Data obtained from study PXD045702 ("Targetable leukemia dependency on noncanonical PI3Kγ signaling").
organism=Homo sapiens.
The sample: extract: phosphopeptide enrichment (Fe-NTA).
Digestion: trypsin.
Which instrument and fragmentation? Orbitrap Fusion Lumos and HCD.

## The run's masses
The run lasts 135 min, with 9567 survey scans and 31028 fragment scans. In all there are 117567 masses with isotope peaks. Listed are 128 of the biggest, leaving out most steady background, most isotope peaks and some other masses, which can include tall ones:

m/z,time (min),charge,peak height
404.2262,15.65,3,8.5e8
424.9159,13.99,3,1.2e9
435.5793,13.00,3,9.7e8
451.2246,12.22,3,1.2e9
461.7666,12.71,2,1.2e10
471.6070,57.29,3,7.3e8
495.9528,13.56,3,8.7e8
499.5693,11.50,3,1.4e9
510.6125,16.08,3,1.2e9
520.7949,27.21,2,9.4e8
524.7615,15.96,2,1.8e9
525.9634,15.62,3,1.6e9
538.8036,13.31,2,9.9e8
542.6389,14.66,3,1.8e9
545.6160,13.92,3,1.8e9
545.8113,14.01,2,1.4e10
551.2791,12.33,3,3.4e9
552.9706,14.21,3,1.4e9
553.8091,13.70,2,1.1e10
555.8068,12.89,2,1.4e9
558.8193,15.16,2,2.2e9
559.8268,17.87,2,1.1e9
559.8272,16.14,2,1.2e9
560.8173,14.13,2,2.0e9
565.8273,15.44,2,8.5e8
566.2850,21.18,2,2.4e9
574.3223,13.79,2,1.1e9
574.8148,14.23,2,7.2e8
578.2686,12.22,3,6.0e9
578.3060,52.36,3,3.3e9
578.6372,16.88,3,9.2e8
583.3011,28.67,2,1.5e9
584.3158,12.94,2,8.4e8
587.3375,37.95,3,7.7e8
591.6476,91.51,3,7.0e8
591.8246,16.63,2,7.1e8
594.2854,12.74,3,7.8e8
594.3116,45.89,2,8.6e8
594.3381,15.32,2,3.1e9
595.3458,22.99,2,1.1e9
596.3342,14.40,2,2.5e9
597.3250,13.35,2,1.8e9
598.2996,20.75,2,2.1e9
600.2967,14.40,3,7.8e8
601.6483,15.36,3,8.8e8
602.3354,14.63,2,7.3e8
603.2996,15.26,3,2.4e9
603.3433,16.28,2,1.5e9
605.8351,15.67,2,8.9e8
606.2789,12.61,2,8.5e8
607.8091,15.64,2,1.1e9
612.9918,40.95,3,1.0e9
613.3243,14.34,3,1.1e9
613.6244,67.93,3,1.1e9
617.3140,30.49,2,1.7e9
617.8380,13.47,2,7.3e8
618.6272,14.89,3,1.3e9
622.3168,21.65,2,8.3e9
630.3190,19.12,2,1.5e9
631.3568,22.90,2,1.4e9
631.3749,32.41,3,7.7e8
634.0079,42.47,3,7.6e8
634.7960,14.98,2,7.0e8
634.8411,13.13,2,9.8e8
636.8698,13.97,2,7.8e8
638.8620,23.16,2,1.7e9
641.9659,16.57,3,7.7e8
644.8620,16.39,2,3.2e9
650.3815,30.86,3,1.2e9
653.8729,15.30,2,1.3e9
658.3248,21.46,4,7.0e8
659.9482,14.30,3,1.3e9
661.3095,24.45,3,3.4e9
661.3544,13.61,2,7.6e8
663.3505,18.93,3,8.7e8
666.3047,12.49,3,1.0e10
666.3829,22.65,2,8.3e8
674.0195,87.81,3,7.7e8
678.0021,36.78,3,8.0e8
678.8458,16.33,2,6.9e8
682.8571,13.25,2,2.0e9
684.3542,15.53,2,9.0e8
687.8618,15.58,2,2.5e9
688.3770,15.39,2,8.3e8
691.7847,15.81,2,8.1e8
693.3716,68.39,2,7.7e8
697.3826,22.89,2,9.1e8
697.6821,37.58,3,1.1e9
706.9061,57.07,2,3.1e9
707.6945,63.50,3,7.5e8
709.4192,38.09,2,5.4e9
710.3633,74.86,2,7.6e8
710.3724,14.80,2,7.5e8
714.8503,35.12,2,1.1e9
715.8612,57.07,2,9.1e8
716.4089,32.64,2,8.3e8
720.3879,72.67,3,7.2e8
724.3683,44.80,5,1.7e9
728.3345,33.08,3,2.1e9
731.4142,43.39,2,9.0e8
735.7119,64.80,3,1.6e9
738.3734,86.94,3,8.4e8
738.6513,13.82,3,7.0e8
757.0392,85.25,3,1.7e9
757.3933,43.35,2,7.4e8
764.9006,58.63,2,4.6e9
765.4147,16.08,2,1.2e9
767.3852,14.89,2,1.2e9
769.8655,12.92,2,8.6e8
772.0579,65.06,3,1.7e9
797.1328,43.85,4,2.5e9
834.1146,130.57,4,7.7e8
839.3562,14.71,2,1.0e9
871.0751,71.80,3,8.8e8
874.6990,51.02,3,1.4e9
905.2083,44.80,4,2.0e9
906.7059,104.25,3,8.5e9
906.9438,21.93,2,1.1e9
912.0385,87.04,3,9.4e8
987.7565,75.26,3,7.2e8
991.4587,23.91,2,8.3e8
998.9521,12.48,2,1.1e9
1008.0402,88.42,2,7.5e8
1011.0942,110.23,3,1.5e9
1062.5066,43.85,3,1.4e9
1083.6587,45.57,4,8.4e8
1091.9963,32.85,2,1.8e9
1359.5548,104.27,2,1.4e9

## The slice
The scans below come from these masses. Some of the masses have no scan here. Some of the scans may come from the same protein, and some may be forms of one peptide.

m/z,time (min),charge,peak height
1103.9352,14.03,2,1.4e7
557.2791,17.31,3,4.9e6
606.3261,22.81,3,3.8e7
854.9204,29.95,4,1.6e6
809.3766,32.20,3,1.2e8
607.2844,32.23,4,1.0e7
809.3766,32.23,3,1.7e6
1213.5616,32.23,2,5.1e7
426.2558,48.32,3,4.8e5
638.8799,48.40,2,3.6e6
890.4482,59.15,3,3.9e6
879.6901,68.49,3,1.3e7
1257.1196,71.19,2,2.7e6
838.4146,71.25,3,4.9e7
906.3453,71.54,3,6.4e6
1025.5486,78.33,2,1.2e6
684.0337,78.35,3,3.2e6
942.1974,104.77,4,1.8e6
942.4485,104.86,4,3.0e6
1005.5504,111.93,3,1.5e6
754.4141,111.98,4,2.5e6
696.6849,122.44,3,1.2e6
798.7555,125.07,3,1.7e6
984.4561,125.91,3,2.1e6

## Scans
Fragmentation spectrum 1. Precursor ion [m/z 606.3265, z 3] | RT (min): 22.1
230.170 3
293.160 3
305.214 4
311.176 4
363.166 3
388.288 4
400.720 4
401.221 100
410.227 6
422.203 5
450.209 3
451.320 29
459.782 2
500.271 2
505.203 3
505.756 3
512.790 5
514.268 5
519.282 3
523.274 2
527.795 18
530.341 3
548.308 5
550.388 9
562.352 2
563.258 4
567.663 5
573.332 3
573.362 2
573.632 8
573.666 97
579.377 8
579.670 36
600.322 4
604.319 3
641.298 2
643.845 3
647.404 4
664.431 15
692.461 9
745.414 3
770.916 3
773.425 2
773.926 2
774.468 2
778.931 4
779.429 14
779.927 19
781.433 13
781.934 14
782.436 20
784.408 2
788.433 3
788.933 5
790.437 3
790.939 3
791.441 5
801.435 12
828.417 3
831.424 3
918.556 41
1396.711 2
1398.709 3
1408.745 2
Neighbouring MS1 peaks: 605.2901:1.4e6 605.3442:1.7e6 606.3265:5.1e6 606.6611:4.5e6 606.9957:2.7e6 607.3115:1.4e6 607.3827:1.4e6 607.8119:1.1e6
Top hit: [+304.2071]-RC[+57.0215]PT[+79.9663]PEIQK[+304.2071]
Estimated confidence: 99%
Other possibilities: none
Source protein: Ubiquitin carboxyl-terminal hydrolase 8 (USP8, P40818)
Annotated peaks: b4-H3PO4(2+) 401.221 | prec-H3PO4(3+) 573.666 | y5 918.556 | y1 451.320 | b4-H3PO4 801.435 | y3 692.461 | y2 579.377 | b6-H3PO4(2+) 514.268 | prec-H2O(3+) 600.322 | b6(2+) 563.258 | b2(2+) 311.176 | tag ion 305.214 | b4(2+) 450.209 | b2-NH3 604.319 | y2-NH3 562.352 | y5(2+) 459.782

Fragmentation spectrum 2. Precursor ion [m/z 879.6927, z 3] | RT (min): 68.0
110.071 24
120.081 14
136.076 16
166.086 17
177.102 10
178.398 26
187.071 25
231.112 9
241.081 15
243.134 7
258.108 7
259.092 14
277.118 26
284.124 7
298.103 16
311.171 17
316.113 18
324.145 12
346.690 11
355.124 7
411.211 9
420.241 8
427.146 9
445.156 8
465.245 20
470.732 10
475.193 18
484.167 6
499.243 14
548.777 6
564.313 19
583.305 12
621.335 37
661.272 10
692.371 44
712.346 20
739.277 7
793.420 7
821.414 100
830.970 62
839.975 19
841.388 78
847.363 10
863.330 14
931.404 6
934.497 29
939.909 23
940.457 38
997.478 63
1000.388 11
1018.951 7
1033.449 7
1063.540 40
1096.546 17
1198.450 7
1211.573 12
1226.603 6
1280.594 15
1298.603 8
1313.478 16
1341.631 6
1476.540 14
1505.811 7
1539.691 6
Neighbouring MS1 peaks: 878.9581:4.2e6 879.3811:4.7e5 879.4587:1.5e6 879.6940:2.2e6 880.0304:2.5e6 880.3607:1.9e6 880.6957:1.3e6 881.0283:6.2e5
Top hit: [+304.2071]-C[+57.0215]VGAELEYDS[+79.9663]EHSDWHGFD
Estimated confidence: 99%
Other possibilities: none
Source protein: Adipose-secreted signaling protein (ADISSP, Q9GZN8)
Annotated peaks: b5 821.414 | b4 692.371 | b7 1063.540 | b3 621.335 | b6 934.497 | imm H 110.071 | b14-H3PO4(2+) 939.909 | b1 465.245 | b2 564.313 | y4 475.193 | y11-H3PO4 1313.478 | imm Y 136.076 | y12-H3PO4 1476.540 | y7 863.330 | imm F 120.081 | int(WH) 324.145 | y8 1000.388 | y5 661.272 | y10-H3PO4 1198.450 | a5 793.420 | int(EL) 243.134 | int(GAE) 258.108 | b8 1226.603 | b9 1341.631 | b11-H3PO4 1539.691

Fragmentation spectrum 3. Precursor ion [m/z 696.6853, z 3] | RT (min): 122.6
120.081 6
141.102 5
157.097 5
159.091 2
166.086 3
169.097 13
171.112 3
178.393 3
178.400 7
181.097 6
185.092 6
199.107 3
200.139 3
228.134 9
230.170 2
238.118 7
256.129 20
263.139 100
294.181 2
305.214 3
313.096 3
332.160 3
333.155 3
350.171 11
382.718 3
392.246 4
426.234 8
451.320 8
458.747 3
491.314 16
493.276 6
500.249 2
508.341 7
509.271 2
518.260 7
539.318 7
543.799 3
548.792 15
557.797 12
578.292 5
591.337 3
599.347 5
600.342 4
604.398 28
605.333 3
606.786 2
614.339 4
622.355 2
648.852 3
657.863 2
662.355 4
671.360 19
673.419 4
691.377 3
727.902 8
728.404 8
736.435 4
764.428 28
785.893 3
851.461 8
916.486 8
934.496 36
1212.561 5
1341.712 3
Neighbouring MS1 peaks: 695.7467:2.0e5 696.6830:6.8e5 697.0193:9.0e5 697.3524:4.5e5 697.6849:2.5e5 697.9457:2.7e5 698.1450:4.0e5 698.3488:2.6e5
Top hit: no confident match

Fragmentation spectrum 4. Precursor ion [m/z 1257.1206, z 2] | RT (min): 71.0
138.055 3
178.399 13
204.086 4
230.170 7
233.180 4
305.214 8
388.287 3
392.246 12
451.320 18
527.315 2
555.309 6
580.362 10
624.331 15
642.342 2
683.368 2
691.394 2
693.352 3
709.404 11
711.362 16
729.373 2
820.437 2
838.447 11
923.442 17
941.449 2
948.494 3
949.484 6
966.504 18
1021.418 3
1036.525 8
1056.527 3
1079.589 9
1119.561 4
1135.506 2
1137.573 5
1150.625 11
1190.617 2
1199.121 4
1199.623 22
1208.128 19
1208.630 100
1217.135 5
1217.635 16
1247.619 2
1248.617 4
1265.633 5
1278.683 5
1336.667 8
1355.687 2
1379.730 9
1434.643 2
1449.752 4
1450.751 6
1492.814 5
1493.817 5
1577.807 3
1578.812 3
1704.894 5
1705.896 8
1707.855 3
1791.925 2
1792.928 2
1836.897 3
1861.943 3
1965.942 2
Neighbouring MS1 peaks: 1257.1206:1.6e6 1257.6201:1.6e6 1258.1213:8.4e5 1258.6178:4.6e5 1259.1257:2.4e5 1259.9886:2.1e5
Top hit: [+304.2071]-SYSS[+79.9663]PDITQAIQEEEK[+304.2071]
Estimated confidence: 85%
Other possibilities: [+304.2071]-SYS[+79.9663]SPDITQAIQEEEK[+304.2071] (15%)
Source protein: Ubiquitin carboxyl-terminal hydrolase 8 (USP8, P40818)
Annotated peaks for the leading candidate: prec-H3PO4(2+) 1208.128 | y1 451.320 | y5 966.504 | b6-H3PO4 923.442 | b4-H3PO4 711.362 | b3-H2O 624.331 | b1 392.246 | y3 709.404 | y4 838.447 | y7 1150.625 | y2 580.362 | y6 1079.589 | y9 1379.730 | y12 M+1 1705.896 | tag ion 305.214 | b10-H3PO4 1336.667 | b7-H3PO4 1036.525 | b2 555.309 | b11-H3PO4 M+1 1450.751 | y5-NH3 949.484 | y10 M+1 1493.817 | b8-H3PO4 1137.573 | b9-H3PO4 1265.633 | y8 1278.683 | y10 1492.814 | y12 1704.894 | b11-H3PO4 1449.752 | y5-H2O 948.494 | b12-H3PO4 M+1 1578.812 | b12-H3PO4 1577.807 | b6 1021.418 | a2 527.315 | b3 642.342 | y3-H2O 691.394 | y4-H2O 820.437 | b10 1434.643

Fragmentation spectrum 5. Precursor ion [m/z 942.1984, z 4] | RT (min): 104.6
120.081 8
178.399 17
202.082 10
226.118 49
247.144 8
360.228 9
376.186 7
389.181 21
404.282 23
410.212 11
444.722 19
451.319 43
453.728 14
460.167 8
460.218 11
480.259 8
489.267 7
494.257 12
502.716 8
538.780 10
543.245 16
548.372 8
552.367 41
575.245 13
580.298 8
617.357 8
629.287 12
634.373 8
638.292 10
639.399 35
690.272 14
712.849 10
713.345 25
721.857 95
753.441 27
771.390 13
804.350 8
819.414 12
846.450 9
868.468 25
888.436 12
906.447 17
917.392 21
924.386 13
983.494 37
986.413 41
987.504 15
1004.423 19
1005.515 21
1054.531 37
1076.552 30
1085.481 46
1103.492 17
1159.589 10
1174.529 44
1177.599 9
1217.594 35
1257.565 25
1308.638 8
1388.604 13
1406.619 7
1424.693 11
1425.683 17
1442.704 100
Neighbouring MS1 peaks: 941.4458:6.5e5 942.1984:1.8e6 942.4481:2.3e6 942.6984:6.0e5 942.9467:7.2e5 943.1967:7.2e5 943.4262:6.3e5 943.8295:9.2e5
Top hit: [+304.2071]-VSGS[+79.9663]SDSVATMNSEEFVLVPQYADDNSTK[+304.2071]
Estimated confidence: 45%
Other possibilities: [+304.2071]-VS[+79.9663]GSSDSVATMNSEEFVLVPQYADDNSTK[+304.2071] (35%); [+304.2071]-VSGSS[+79.9663]DSVATMNSEEFVLVPQYADDNSTK[+304.2071] (15%)
Source protein: Rab GTPase-activating protein 1-like (RABGAP1L, Q5R372)
Annotated peaks for the leading candidate: y10 1442.704 | y10(2+) 721.857 | int(PQ) 226.118 | b8-H2O 1085.481 | b9 1174.529 | y1 451.319 | b7-H2O 986.413 | y2 552.367 | y6 983.494 | y7 1054.531 | y3 639.399 | y8 1217.594 | b9-H3PO4 1076.552 | y4 753.441 | y5 868.468 | b10-H2O 1257.565 | y10-NH3(2+) 713.345 | b1 404.282 | b6 917.392 | int(PQY) 389.181 | b8-H3PO4 1005.515 | b7 1004.423 | b8 1103.492 | b7-H3PO4 906.447 | y10-NH3 1425.683 | int(PQYADD) 690.272 | b11-H2O 1388.604 | y11(2+) 771.390 | int(PQYAD) 575.245 | b6-H3PO4 819.414 | int(PQYA) 460.218 | y10-H2O 1424.693 | y10-H2O(2+) 712.849 | int(NS) 202.082 | b10-H3PO4 1177.599 | int(FVL) 360.228 | b11-H3PO4 1308.638 | int(FV) 247.144 | int(NSEE) 460.167 | b4-H3PO4 617.357 | imm F 120.081 | int(EFVL) 489.267 | b11 1406.619 | int(EFV) 376.186

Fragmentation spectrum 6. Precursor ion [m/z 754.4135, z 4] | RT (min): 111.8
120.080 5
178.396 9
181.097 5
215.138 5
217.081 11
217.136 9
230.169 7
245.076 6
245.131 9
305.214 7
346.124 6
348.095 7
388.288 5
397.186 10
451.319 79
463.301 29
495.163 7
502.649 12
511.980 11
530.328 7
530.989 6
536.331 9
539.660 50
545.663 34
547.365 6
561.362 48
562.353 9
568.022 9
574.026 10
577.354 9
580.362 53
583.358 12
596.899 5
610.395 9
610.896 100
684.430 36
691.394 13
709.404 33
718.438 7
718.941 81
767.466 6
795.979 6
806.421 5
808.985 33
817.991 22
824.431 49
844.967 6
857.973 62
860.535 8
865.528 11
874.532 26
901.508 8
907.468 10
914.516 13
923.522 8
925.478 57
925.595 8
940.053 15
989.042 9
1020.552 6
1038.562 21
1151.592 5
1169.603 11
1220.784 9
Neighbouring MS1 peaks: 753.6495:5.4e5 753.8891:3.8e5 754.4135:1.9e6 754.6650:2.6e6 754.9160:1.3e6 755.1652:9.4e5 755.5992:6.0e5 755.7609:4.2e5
Top hit: [+304.2071]-STK[+304.2071]PVVFS[+79.9663]PTLMLTDEEK[+304.2071]
Estimated confidence: 99%
Other possibilities: none
Source protein: Ubiquitin carboxyl-terminal hydrolase 8 (USP8, P40818)
Annotated peaks: b6(2+) 610.896 | b8-H3PO4(2+) 718.941 | y1 451.319 | b10-H2O(2+) 857.973 | y5 925.478 | y2 580.362 | y4 824.431 | b5(2+) 561.362 | b7(2+) 684.430 | y3 709.404 | b3(2+) 463.301 | b11-H3PO4(2+) 874.532 | b10-H3PO4(2+) 817.991 | y6 1038.562 | b12-H3PO4(2+) 940.053 | y3-H2O 691.394 | b11-H2O(2+) 914.516 | int(TD) 217.081 | y7 1169.603 | y5-H2O 907.468 | int(LM-CO) 217.136 | int(LM) 245.131 | y2-H2O 562.353 | b6 1220.784 | b12(2+) 989.042 | b3 925.595 | b11(2+) 923.522 | tag ion 305.214 | b9-H3PO4(2+) 767.466 | y6-H2O 1020.552 | int(TDE) 346.124 | int(DE) 245.076 | imm F 120.080 | int(TL) 215.138 | y7-H2O 1151.592 | y4-H2O 806.421

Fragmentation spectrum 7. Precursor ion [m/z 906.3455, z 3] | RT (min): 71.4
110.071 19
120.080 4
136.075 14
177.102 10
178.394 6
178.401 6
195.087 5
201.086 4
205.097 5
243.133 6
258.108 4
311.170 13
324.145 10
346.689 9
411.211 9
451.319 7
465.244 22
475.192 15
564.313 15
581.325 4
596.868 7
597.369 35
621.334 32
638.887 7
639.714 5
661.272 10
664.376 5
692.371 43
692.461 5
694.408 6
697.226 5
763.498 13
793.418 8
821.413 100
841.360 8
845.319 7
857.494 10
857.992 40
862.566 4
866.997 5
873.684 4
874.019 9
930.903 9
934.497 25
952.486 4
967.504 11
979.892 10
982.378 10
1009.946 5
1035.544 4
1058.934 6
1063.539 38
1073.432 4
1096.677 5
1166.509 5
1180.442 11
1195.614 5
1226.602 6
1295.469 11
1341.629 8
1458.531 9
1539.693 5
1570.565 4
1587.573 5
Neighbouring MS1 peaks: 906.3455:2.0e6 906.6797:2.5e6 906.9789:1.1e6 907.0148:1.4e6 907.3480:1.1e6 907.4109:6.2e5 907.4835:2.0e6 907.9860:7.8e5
Against scan 2, this peptide measures about 79.96 Da heavier. Shared peaks include scan 2's b4, b5, b6, b7, b8, b9, y4 and y5.
Top hit: [+304.2071]-C[+57.0215]VGAELEYDS[+79.9663]EHS[+79.9663]DWHGFD
Estimated confidence: 99%
Other possibilities: none
Source protein: Adipose-secreted signaling protein (ADISSP, Q9GZN8)
Annotated peaks: b5 821.413 | b4 692.371 | b7 1063.539 | b3 621.334 | b6 934.497 | b1 465.244 | imm H 110.071 | y4 475.192 | b2 564.313 | imm Y 136.075 | y5 661.272 | b14-H3PO4(2+) 979.892 | int(WH) 324.145 | int(GF-CO) 177.102 | y8-H3PO4 982.378 | prec-H3PO4(3+) M+1 874.019 | a5 793.418 | b9 1341.629 | y7-H3PO4 845.319 | int(EL) 243.133 | b8 1226.602 | int(HG) 195.087 | int(GF) 205.097 | a4 664.376 | y10-H3PO4(2+) 639.714 | b11-H3PO4 1539.693 | y11-H3PO4(2+) 697.226 | imm F 120.080 | int(GAE) 258.108 | int(AE) 201.086 | a7 1035.544 | prec-H3PO4(3+) 873.684

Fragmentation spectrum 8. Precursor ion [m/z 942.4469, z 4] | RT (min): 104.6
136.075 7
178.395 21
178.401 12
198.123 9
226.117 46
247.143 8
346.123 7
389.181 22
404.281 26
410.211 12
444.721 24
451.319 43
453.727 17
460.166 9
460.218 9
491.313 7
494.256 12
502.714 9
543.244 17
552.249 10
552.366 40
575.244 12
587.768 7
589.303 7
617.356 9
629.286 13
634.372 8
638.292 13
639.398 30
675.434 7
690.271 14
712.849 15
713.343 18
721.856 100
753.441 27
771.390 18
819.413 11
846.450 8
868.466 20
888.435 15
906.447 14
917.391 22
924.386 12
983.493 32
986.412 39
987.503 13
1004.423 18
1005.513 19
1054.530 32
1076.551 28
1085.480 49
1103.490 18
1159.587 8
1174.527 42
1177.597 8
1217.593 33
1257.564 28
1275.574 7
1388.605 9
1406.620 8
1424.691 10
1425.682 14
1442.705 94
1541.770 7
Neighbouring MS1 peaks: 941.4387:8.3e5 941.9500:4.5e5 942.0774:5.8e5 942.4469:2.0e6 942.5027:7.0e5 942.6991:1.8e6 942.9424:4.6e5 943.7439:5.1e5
Top hit: [+304.2071]-VSGS[+79.9663]SDSVATMNSEEFVLVPQYADDNSTK[+304.2071] at M+1
Estimated confidence: 70%
Other possibilities: [+304.2071]-VSGSS[+79.9663]DSVATMNSEEFVLVPQYADDNSTK[+304.2071] at M+1 (25%)
Source protein: Rab GTPase-activating protein 1-like (RABGAP1L, Q5R372)
Annotated peaks for the leading candidate: y10(2+) 721.856 | y10 1442.705 | b8-H2O 1085.480 | int(PQ) 226.117 | y1 451.319 | b9 1174.527 | y2 552.366 | b7-H2O 986.412 | y8 1217.593 | y7 1054.530 | y6 983.493 | y3 639.398 | b9-H3PO4 1076.551 | b10-H2O 1257.564 | y4 753.441 | b1 404.281 | b6 917.391 | int(PQY) 389.181 | y5 868.466 | b8-H3PO4 1005.513 | y11(2+) 771.390 | y10-NH3(2+) 713.343 | b8 1103.490 | b7 1004.423 | y10-H2O(2+) 712.849 | int(PQYADD) 690.271 | y10-NH3 1425.682 | b7-H3PO4 906.447 | int(PQYAD) 575.244 | b6-H3PO4 819.413 | y10-H2O 1424.691 | int(PQYA) 460.218 | int(PQ-CO) 198.123 | int(NSEE) 460.166 | b4-H3PO4 617.356 | b11-H2O 1388.605 | b10-H3PO4 1177.597 | int(FV) 247.143 | b11 1406.620 | imm Y 136.075 | y11 1541.770 | int(SEE) 346.123 | b2 491.313 | b10 1275.574

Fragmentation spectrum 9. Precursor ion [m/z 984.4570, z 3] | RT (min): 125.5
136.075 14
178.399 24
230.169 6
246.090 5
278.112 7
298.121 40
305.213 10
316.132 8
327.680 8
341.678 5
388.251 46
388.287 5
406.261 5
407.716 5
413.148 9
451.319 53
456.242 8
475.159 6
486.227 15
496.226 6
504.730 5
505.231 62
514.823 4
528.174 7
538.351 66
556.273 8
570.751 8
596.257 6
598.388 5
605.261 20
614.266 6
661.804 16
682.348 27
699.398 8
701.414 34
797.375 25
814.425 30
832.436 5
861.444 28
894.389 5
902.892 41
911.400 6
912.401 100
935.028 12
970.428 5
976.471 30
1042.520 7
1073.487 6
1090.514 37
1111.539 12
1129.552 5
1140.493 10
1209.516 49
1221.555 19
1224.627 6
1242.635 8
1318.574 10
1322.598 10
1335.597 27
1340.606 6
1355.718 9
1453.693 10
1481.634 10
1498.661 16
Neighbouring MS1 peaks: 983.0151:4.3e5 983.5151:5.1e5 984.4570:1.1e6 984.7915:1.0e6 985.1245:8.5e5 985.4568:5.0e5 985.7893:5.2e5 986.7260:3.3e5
Top hit: [+304.2071]-T[+79.9663]PVDDPMSLLYNMNDC[+57.0215]YSK[+304.2071]
Estimated confidence: 99%
Other possibilities: none
Source protein: DNA-binding protein inhibitor ID-2 (ID2, Q02363)
Annotated peaks: b5 912.401 | y2 538.351 | y1 451.319 | b8-H2O 1209.516 | int(PMS-H2O) 298.121 | y6 1090.514 | y3 701.414 | y5 976.471 | b5-H3PO4 814.425 | y4 861.444 | y8 1335.597 | b3 682.348 | b4 797.375 | y7 1221.555 | y9 1498.661 | b1 486.227 | imm Y 136.075 | tag ion 305.213 | b7 1140.493 | b9-H2O 1322.598 | b10 1453.693 | y8-NH3 1318.574 | y9-NH3 1481.634 | b10-H3PO4 1355.718 | b4-H3PO4 699.398 | int(PMS) 316.132 | b9-H3PO4 1242.635 | int(YN) 278.112 | b7-H3PO4 1042.520 | y6-NH3 1073.487 | b9 1340.606 | int(NMND) 475.159 | int(NM) 246.090 | b5-H2O 894.389 | b8-H3PO4 1129.552

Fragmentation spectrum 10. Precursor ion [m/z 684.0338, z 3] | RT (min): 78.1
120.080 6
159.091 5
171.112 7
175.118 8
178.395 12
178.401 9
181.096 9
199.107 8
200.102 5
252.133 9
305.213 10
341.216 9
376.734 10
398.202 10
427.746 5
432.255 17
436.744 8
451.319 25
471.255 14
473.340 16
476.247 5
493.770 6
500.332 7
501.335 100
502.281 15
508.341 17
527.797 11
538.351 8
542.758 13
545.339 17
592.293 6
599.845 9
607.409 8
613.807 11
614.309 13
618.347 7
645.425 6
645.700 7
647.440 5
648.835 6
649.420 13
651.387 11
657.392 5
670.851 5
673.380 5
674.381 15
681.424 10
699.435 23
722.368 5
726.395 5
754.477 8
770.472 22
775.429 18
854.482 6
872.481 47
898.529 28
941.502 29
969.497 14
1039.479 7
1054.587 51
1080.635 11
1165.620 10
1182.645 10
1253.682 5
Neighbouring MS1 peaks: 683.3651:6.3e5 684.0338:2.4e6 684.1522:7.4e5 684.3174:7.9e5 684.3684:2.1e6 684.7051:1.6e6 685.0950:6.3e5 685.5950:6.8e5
Top hit: [+304.2071]-PVPTAQLS[+79.9663]PTEISAVR
Estimated confidence: 99%
Other possibilities: none
Source protein: Nucleolar protein 4-like (NOL4L, Q96MY1)
Annotated peaks: b2 501.335 | y10-H3PO4 1054.587 | y8 872.481 | y9-H3PO4 941.502 | b6 898.529 | b4 699.435 | b5 770.472 | y7 775.429 | y5 545.339 | y4 432.255 | a2 473.340 | y6 674.381 | y9-H3PO4(2+) 471.255 | y10-H3PO4(2+) 527.797 | b8-H3PO4 1080.635 | b4-H2O 681.424 | y11-H3PO4 1182.645 | tag ion 305.213 | int(PTAQ) 398.202 | int(PT-H2O) 181.096 | y1 175.118 | y8(2+) 436.744 | int(PT) 199.107 | int(AV) 171.112 | y9 1039.479 | y12-H3PO4 1253.682 | int(AQ) 200.102 | y14-H3PO4(2+) 726.395

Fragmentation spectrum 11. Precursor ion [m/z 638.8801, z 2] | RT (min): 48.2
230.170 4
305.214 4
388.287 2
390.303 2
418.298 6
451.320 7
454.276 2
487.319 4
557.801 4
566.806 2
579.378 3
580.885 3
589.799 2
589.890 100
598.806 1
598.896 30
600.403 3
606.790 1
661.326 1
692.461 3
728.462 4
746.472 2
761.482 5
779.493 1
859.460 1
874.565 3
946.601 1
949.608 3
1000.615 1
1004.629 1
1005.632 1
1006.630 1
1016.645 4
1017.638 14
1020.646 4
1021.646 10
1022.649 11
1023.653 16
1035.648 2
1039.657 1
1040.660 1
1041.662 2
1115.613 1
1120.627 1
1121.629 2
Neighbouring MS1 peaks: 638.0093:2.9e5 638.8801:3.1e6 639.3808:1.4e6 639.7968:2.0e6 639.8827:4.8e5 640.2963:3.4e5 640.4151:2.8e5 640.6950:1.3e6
Top hit: [+42.0106]-EVRASLQK[+304.2071]
Estimated confidence: 85%
Other possibilities: none
Source protein: Rab GTPase-activating protein 1-like (RABGAP1L, Q5R372)
Annotated peaks: y1 451.320 | y4-H2O 761.482 | tag ion 305.214 | y3 692.461 | y2 579.378 | y6 1006.630 | y4 779.493

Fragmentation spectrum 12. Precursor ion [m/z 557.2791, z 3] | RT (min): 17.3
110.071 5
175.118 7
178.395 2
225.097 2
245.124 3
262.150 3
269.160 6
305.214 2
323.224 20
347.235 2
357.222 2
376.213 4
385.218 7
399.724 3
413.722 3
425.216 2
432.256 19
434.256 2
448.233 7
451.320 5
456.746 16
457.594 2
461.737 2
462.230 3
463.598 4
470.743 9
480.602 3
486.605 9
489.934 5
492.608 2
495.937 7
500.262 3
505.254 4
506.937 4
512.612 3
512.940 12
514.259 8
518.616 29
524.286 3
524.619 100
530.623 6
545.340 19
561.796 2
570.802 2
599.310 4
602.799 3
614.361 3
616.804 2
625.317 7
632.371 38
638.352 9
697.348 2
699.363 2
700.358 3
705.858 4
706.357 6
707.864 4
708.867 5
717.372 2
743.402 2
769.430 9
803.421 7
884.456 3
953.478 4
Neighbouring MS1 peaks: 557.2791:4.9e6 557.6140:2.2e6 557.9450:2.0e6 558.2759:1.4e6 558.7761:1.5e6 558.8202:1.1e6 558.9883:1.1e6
Top hit: [+304.2071]-NSLS[+79.9663]DHSLGISR
Estimated confidence: 60%
Other possibilities: [+304.2071]-NS[+79.9663]LSDHSLGISR (40%)
Source protein: DNA-binding protein inhibitor ID-2 (ID2, Q02363)
Annotated peaks for the leading candidate: prec-H3PO4(3+) 524.619 | y6 632.371 | y5 545.340 | y4 432.256 | y7 769.430 | b6-H3PO4(2+) 470.743 | b7-H3PO4(2+) 514.259 | y7(2+) 385.218 | y1 175.118 | b5-H3PO4 803.421 | imm H 110.071 | b9-H3PO4(2+) 599.310 | y9-H3PO4 953.478 | y7-H2O(2+) 376.213 | y6-H2O 614.361 | y2 262.150 | y8 884.456 | y2-NH3 245.124 | b8-H3PO4(2+) 570.802 | b11-H3PO4(2+) 699.363 | tag ion 305.214 | y3-H2O 357.222 | int(HS) 225.097

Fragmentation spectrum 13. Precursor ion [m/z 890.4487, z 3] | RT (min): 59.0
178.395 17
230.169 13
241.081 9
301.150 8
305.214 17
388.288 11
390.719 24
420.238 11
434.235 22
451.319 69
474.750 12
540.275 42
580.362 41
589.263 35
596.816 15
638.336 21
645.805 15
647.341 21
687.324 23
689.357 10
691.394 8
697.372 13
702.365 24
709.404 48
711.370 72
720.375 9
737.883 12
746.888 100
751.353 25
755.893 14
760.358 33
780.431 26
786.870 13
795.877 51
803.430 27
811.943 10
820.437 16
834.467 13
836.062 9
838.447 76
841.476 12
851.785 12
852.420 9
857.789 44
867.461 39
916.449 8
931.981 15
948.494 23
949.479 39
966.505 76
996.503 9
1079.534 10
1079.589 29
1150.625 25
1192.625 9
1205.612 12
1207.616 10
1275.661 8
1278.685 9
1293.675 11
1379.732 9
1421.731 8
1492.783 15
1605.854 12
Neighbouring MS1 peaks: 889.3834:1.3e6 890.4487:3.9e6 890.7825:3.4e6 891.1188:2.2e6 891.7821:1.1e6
Against scan 4, this peptide measures about 156.10 Da heavier. Shared peaks include that scan's y2, y3, y4, y5, y6, y7, y8 and y9.
Top hit: [+304.2071]-RSYS[+79.9663]SPDITQAIQEEEK[+304.2071]
Estimated confidence: 75%
Other possibilities: [+304.2071]-RS[+79.9663]YSSPDITQAIQEEEK[+304.2071] (10%); [+304.2071]-RSYSS[+79.9663]PDITQAIQEEEK[+304.2071] (10%)
Source protein: Ubiquitin carboxyl-terminal hydrolase 8 (USP8, P40818)
Annotated peaks for the leading candidate: b11-H3PO4(2+) 746.888 | y5 966.505 | y4 838.447 | b10-H3PO4(2+) 711.370 | y1 451.319 | b11(2+) 795.877 | y3 709.404 | prec-H3PO4(3+) 857.789 | b7-H3PO4(2+) 540.275 | y2 580.362 | y5-NH3 949.479 | b5-H3PO4 867.461 | b7(2+) 589.263 | b10(2+) 760.358 | y6 1079.589 | b12-H3PO4(2+) 803.430 | b4-H3PO4 780.431 | b10-H2O(2+) 751.353 | y7 1150.625 | b4-H3PO4(2+) 390.719 | y5-H2O 948.494 | b9-H2O(2+) 687.324 | b5-H3PO4(2+) 434.235 | b9-H3PO4(2+) 647.341 | tag ion 305.214 | y4-H2O 820.437 | b8-H3PO4(2+) 596.816 | b14-H3PO4(2+) 931.981 | b11-H3PO4 1492.783 | b8(2+) 645.805 | b11-H2O(2+) 786.870 | y5-H2O(2+) 474.750 | b12-H3PO4 1605.854 | b9-H3PO4 1293.675 | b7-H3PO4 1079.534 | b12(2+) 852.420 | b8-H3PO4 1192.625 | b15-H3PO4(2+) 996.503 | y8 1278.685 | y9 1379.732 | b10-H3PO4 1421.731 | y3-H2O 691.394 | int(TQA) 301.150 | b13(2+) 916.449

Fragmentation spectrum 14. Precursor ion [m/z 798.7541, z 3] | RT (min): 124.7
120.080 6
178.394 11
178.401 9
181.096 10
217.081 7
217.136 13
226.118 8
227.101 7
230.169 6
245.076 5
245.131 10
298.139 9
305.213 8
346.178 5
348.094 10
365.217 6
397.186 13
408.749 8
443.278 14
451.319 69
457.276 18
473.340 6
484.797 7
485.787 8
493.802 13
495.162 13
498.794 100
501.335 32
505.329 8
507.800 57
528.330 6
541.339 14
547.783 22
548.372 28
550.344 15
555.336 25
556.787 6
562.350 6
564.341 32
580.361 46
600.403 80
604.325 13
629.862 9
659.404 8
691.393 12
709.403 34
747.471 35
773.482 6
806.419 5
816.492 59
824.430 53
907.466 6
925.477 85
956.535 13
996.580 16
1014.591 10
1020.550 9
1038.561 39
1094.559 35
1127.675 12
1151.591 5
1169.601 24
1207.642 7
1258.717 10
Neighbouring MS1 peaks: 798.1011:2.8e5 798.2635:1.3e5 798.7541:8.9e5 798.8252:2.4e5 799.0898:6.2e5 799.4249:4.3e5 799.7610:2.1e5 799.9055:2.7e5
Against scan 6, this peptide measures about 620.38 Da lighter. Recurring here: scan 6's y1, y2, y3, y4, y5, y6 and y7. Moved by the same mass: that scan's b6 to 600.403 (b3 here).
Top hit: [+304.2071]-PVVFS[+79.9663]PTLMLTDEEK[+304.2071]
Estimated confidence: 99%
Other possibilities: none
Source protein: Ubiquitin carboxyl-terminal hydrolase 8 (USP8, P40818)
Annotated peaks: y5 925.477 | b3 600.403 | y1 451.319 | b5-H3PO4 816.492 | y4 824.430 | y2 580.361 | y6 1038.561 | b7-H2O 1094.559 | b4 747.471 | y3 709.403 | b2 501.335 | y7 1169.601 | int(LM-CO) 217.136 | b8-H3PO4 1127.675 | y3-H2O 691.393 | int(LM) 245.131 | b7-H3PO4 1014.591 | b9-H3PO4 1258.717 | y6-H2O 1020.550 | tag ion 305.213 | int(TD) 217.081 | b8-H2O 1207.642 | y2-H2O 562.350 | y5-H2O 907.466 | a2 473.340 | imm F 120.080 | int(DE) 245.076 | y7-H2O 1151.591 | int(TLM) 346.178 | y4-H2O 806.419

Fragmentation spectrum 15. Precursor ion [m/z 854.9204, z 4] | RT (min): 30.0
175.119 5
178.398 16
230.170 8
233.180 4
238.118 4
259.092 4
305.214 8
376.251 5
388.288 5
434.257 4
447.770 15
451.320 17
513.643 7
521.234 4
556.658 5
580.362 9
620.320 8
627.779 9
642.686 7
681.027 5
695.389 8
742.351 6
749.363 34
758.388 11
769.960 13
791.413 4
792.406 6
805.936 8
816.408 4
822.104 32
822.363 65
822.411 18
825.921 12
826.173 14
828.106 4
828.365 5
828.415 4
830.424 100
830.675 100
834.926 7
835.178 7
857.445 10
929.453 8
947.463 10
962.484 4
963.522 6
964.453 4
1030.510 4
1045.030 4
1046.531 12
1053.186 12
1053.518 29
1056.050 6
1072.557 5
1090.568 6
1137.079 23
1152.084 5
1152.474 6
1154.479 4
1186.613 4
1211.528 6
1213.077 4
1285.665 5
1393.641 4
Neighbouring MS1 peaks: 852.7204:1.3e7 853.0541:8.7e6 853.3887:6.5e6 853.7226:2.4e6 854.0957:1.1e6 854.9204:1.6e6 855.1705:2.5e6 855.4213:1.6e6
Top hit: [+304.2071]-EGEEPTVYS[+79.9663]DEEEPK[+304.2071]DESARK[+304.2071]
Estimated confidence: 99%
Other possibilities: none
Source protein: Membrane-associated progesterone receptor component 1 (PGRMC1, O00264)
Annotated peaks: prec-H3PO4(4+) M+1 830.675 | prec-H3PO4(4+) 830.424 | b4 749.363 | y14-H3PO4(2+) 1137.079 | y1 451.320 | y5(2+) 447.770 | y8(2+) 769.960 | b7 1046.531 | b6 947.463 | tag ion 305.214 | b6-H2O 929.453 | b3 620.320 | y11(3+) 642.686 | y8(3+) 513.643 | y11(2+) 963.522 | y17-H3PO4(2+) 1285.665 | y12(3+) 681.027 | y9(3+) 556.658 | b1 434.257 | y15-H3PO4(2+) 1186.613 | b10-H3PO4 1393.641 | b16-H3PO4(2+) 1213.077

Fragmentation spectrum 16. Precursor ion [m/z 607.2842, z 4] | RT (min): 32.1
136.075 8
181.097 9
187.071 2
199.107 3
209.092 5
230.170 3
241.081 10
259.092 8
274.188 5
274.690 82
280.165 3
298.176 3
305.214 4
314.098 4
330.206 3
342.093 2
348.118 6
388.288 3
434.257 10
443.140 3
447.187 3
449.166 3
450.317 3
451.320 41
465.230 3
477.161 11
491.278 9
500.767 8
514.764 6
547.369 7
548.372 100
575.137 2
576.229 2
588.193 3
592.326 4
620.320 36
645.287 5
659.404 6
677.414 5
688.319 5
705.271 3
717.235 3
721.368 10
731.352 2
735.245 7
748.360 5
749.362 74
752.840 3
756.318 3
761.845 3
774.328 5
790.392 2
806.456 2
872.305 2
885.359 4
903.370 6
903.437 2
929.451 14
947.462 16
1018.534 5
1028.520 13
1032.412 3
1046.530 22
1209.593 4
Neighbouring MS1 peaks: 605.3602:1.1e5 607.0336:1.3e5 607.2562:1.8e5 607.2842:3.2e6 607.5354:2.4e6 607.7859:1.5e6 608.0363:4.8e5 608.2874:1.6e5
Compared with scan 15, the neutral mass is about 990.54 Da lighter. Shared peaks include scan 15's b1, b3, b4, b6, b7 and y1. Moved by the same mass, divided by the ion's charge: scan 15's y8(2+) to 274.690 (y2(2+) here).
Top hit: [+304.2071]-EGEEPTVYS[+79.9663]DEEEPK[+304.2071]
Estimated confidence: 95%
Other possibilities: none
Source protein: Membrane-associated progesterone receptor component 1 (PGRMC1, O00264)
Annotated peaks: y2 548.372 | y2(2+) 274.690 | b4 749.362 | y1 451.320 | b3 620.320 | b7 1046.530 | b6 947.462 | b6-H2O 929.451 | b7-H2O 1028.520 | int(EE-H2O) 241.081 | a4 721.368 | b1 434.257 | b2 491.278 | int(PT-H2O) 181.097 | int(EE) 259.092 | imm Y 136.075 | y3-H2O 659.404 | y3 677.414 | a7 1018.534 | b8 1209.593 | a3 592.326 | tag ion 305.214 | int(PTV-H2O) 280.165 | y3-H2O(2+) 330.206 | int(PT) 199.107 | int(PTV) 298.176 | y11-H3PO4(2+) 790.392 | y4 806.456 | int(GE) 187.071 | int(YS[+79.9663]DE) 575.137 | b4-H2O 731.352

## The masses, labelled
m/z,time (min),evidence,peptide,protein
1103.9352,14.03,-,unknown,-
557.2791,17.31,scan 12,[+304.2071]-NSLS[+79.9663]DHSLGISR (site uncertain),ID2
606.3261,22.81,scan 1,[+304.2071]-RC[+57.0215]PT[+79.9663]PEIQK[+304.2071],USP8
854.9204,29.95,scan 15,[+304.2071]-EGEEPTVYS[+79.9663]DEEEPK[+304.2071]DESARK[+304.2071],PGRMC1
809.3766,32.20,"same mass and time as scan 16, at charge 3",[+304.2071]-EGEEPTVYS[+79.9663]DEEEPK[+304.2071],PGRMC1
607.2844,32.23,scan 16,[+304.2071]-EGEEPTVYS[+79.9663]DEEEPK[+304.2071],PGRMC1
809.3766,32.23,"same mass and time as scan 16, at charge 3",[+304.2071]-EGEEPTVYS[+79.9663]DEEEPK[+304.2071],PGRMC1
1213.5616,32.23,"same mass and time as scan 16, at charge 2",[+304.2071]-EGEEPTVYS[+79.9663]DEEEPK[+304.2071],PGRMC1
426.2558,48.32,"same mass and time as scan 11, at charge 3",[+42.0106]-EVRASLQK[+304.2071],RABGAP1L
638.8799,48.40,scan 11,[+42.0106]-EVRASLQK[+304.2071],RABGAP1L
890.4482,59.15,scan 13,[+304.2071]-RSYS[+79.9663]SPDITQAIQEEEK[+304.2071] (site uncertain),USP8
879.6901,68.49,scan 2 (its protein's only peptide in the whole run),[+304.2071]-C[+57.0215]VGAELEYDS[+79.9663]EHSDWHGFD,ADISSP (rests on one peptide)
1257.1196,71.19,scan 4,[+304.2071]-SYSS[+79.9663]PDITQAIQEEEK[+304.2071] (site uncertain),USP8
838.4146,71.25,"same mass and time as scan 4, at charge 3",[+304.2071]-SYSS[+79.9663]PDITQAIQEEEK[+304.2071] (site uncertain),USP8
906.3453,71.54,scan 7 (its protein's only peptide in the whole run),[+304.2071]-C[+57.0215]VGAELEYDS[+79.9663]EHS[+79.9663]DWHGFD,ADISSP (rests on one peptide)
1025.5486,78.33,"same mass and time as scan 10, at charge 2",[+304.2071]-PVPTAQLS[+79.9663]PTEISAVR,NOL4L
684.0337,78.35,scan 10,[+304.2071]-PVPTAQLS[+79.9663]PTEISAVR,NOL4L
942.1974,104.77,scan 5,[+304.2071]-VSGS[+79.9663]SDSVATMNSEEFVLVPQYADDNSTK[+304.2071] (site uncertain),RABGAP1L
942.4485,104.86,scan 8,[+304.2071]-VSGS[+79.9663]SDSVATMNSEEFVLVPQYADDNSTK[+304.2071] at M+1 (site uncertain),RABGAP1L
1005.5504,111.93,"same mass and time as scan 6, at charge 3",[+304.2071]-STK[+304.2071]PVVFS[+79.9663]PTLMLTDEEK[+304.2071],USP8
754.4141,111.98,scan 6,[+304.2071]-STK[+304.2071]PVVFS[+79.9663]PTLMLTDEEK[+304.2071],USP8
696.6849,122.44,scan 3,unknown,-
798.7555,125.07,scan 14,[+304.2071]-PVVFS[+79.9663]PTLMLTDEEK[+304.2071],USP8
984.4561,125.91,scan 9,[+304.2071]-T[+79.9663]PVDDPMSLLYNMNDC[+57.0215]YSK[+304.2071],ID2

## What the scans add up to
- Scans 1, 4, 6, 13 and 14: 5 peptides of Ubiquitin carboxyl-terminal hydrolase 8 (USP8, P40818). These scans cover residues 445-462, 574-582 and 715-731 of its 1118 residues.
- Scans 5, 8 and 11: 2 peptides of Rab GTPase-activating protein 1-like (RABGAP1L, Q5R372). These scans cover residues 2-38 of its 815 residues.
- Scans 9 and 12: 2 peptides of DNA-binding protein inhibitor ID-2 (ID2, Q02363). These scans cover residues 13-24 and 27-45 of its 134 residues.
- Scans 15 and 16: 2 peptides of Membrane-associated progesterone receptor component 1 (PGRMC1, O00264). These scans cover residues 173-193 of its 195 residues.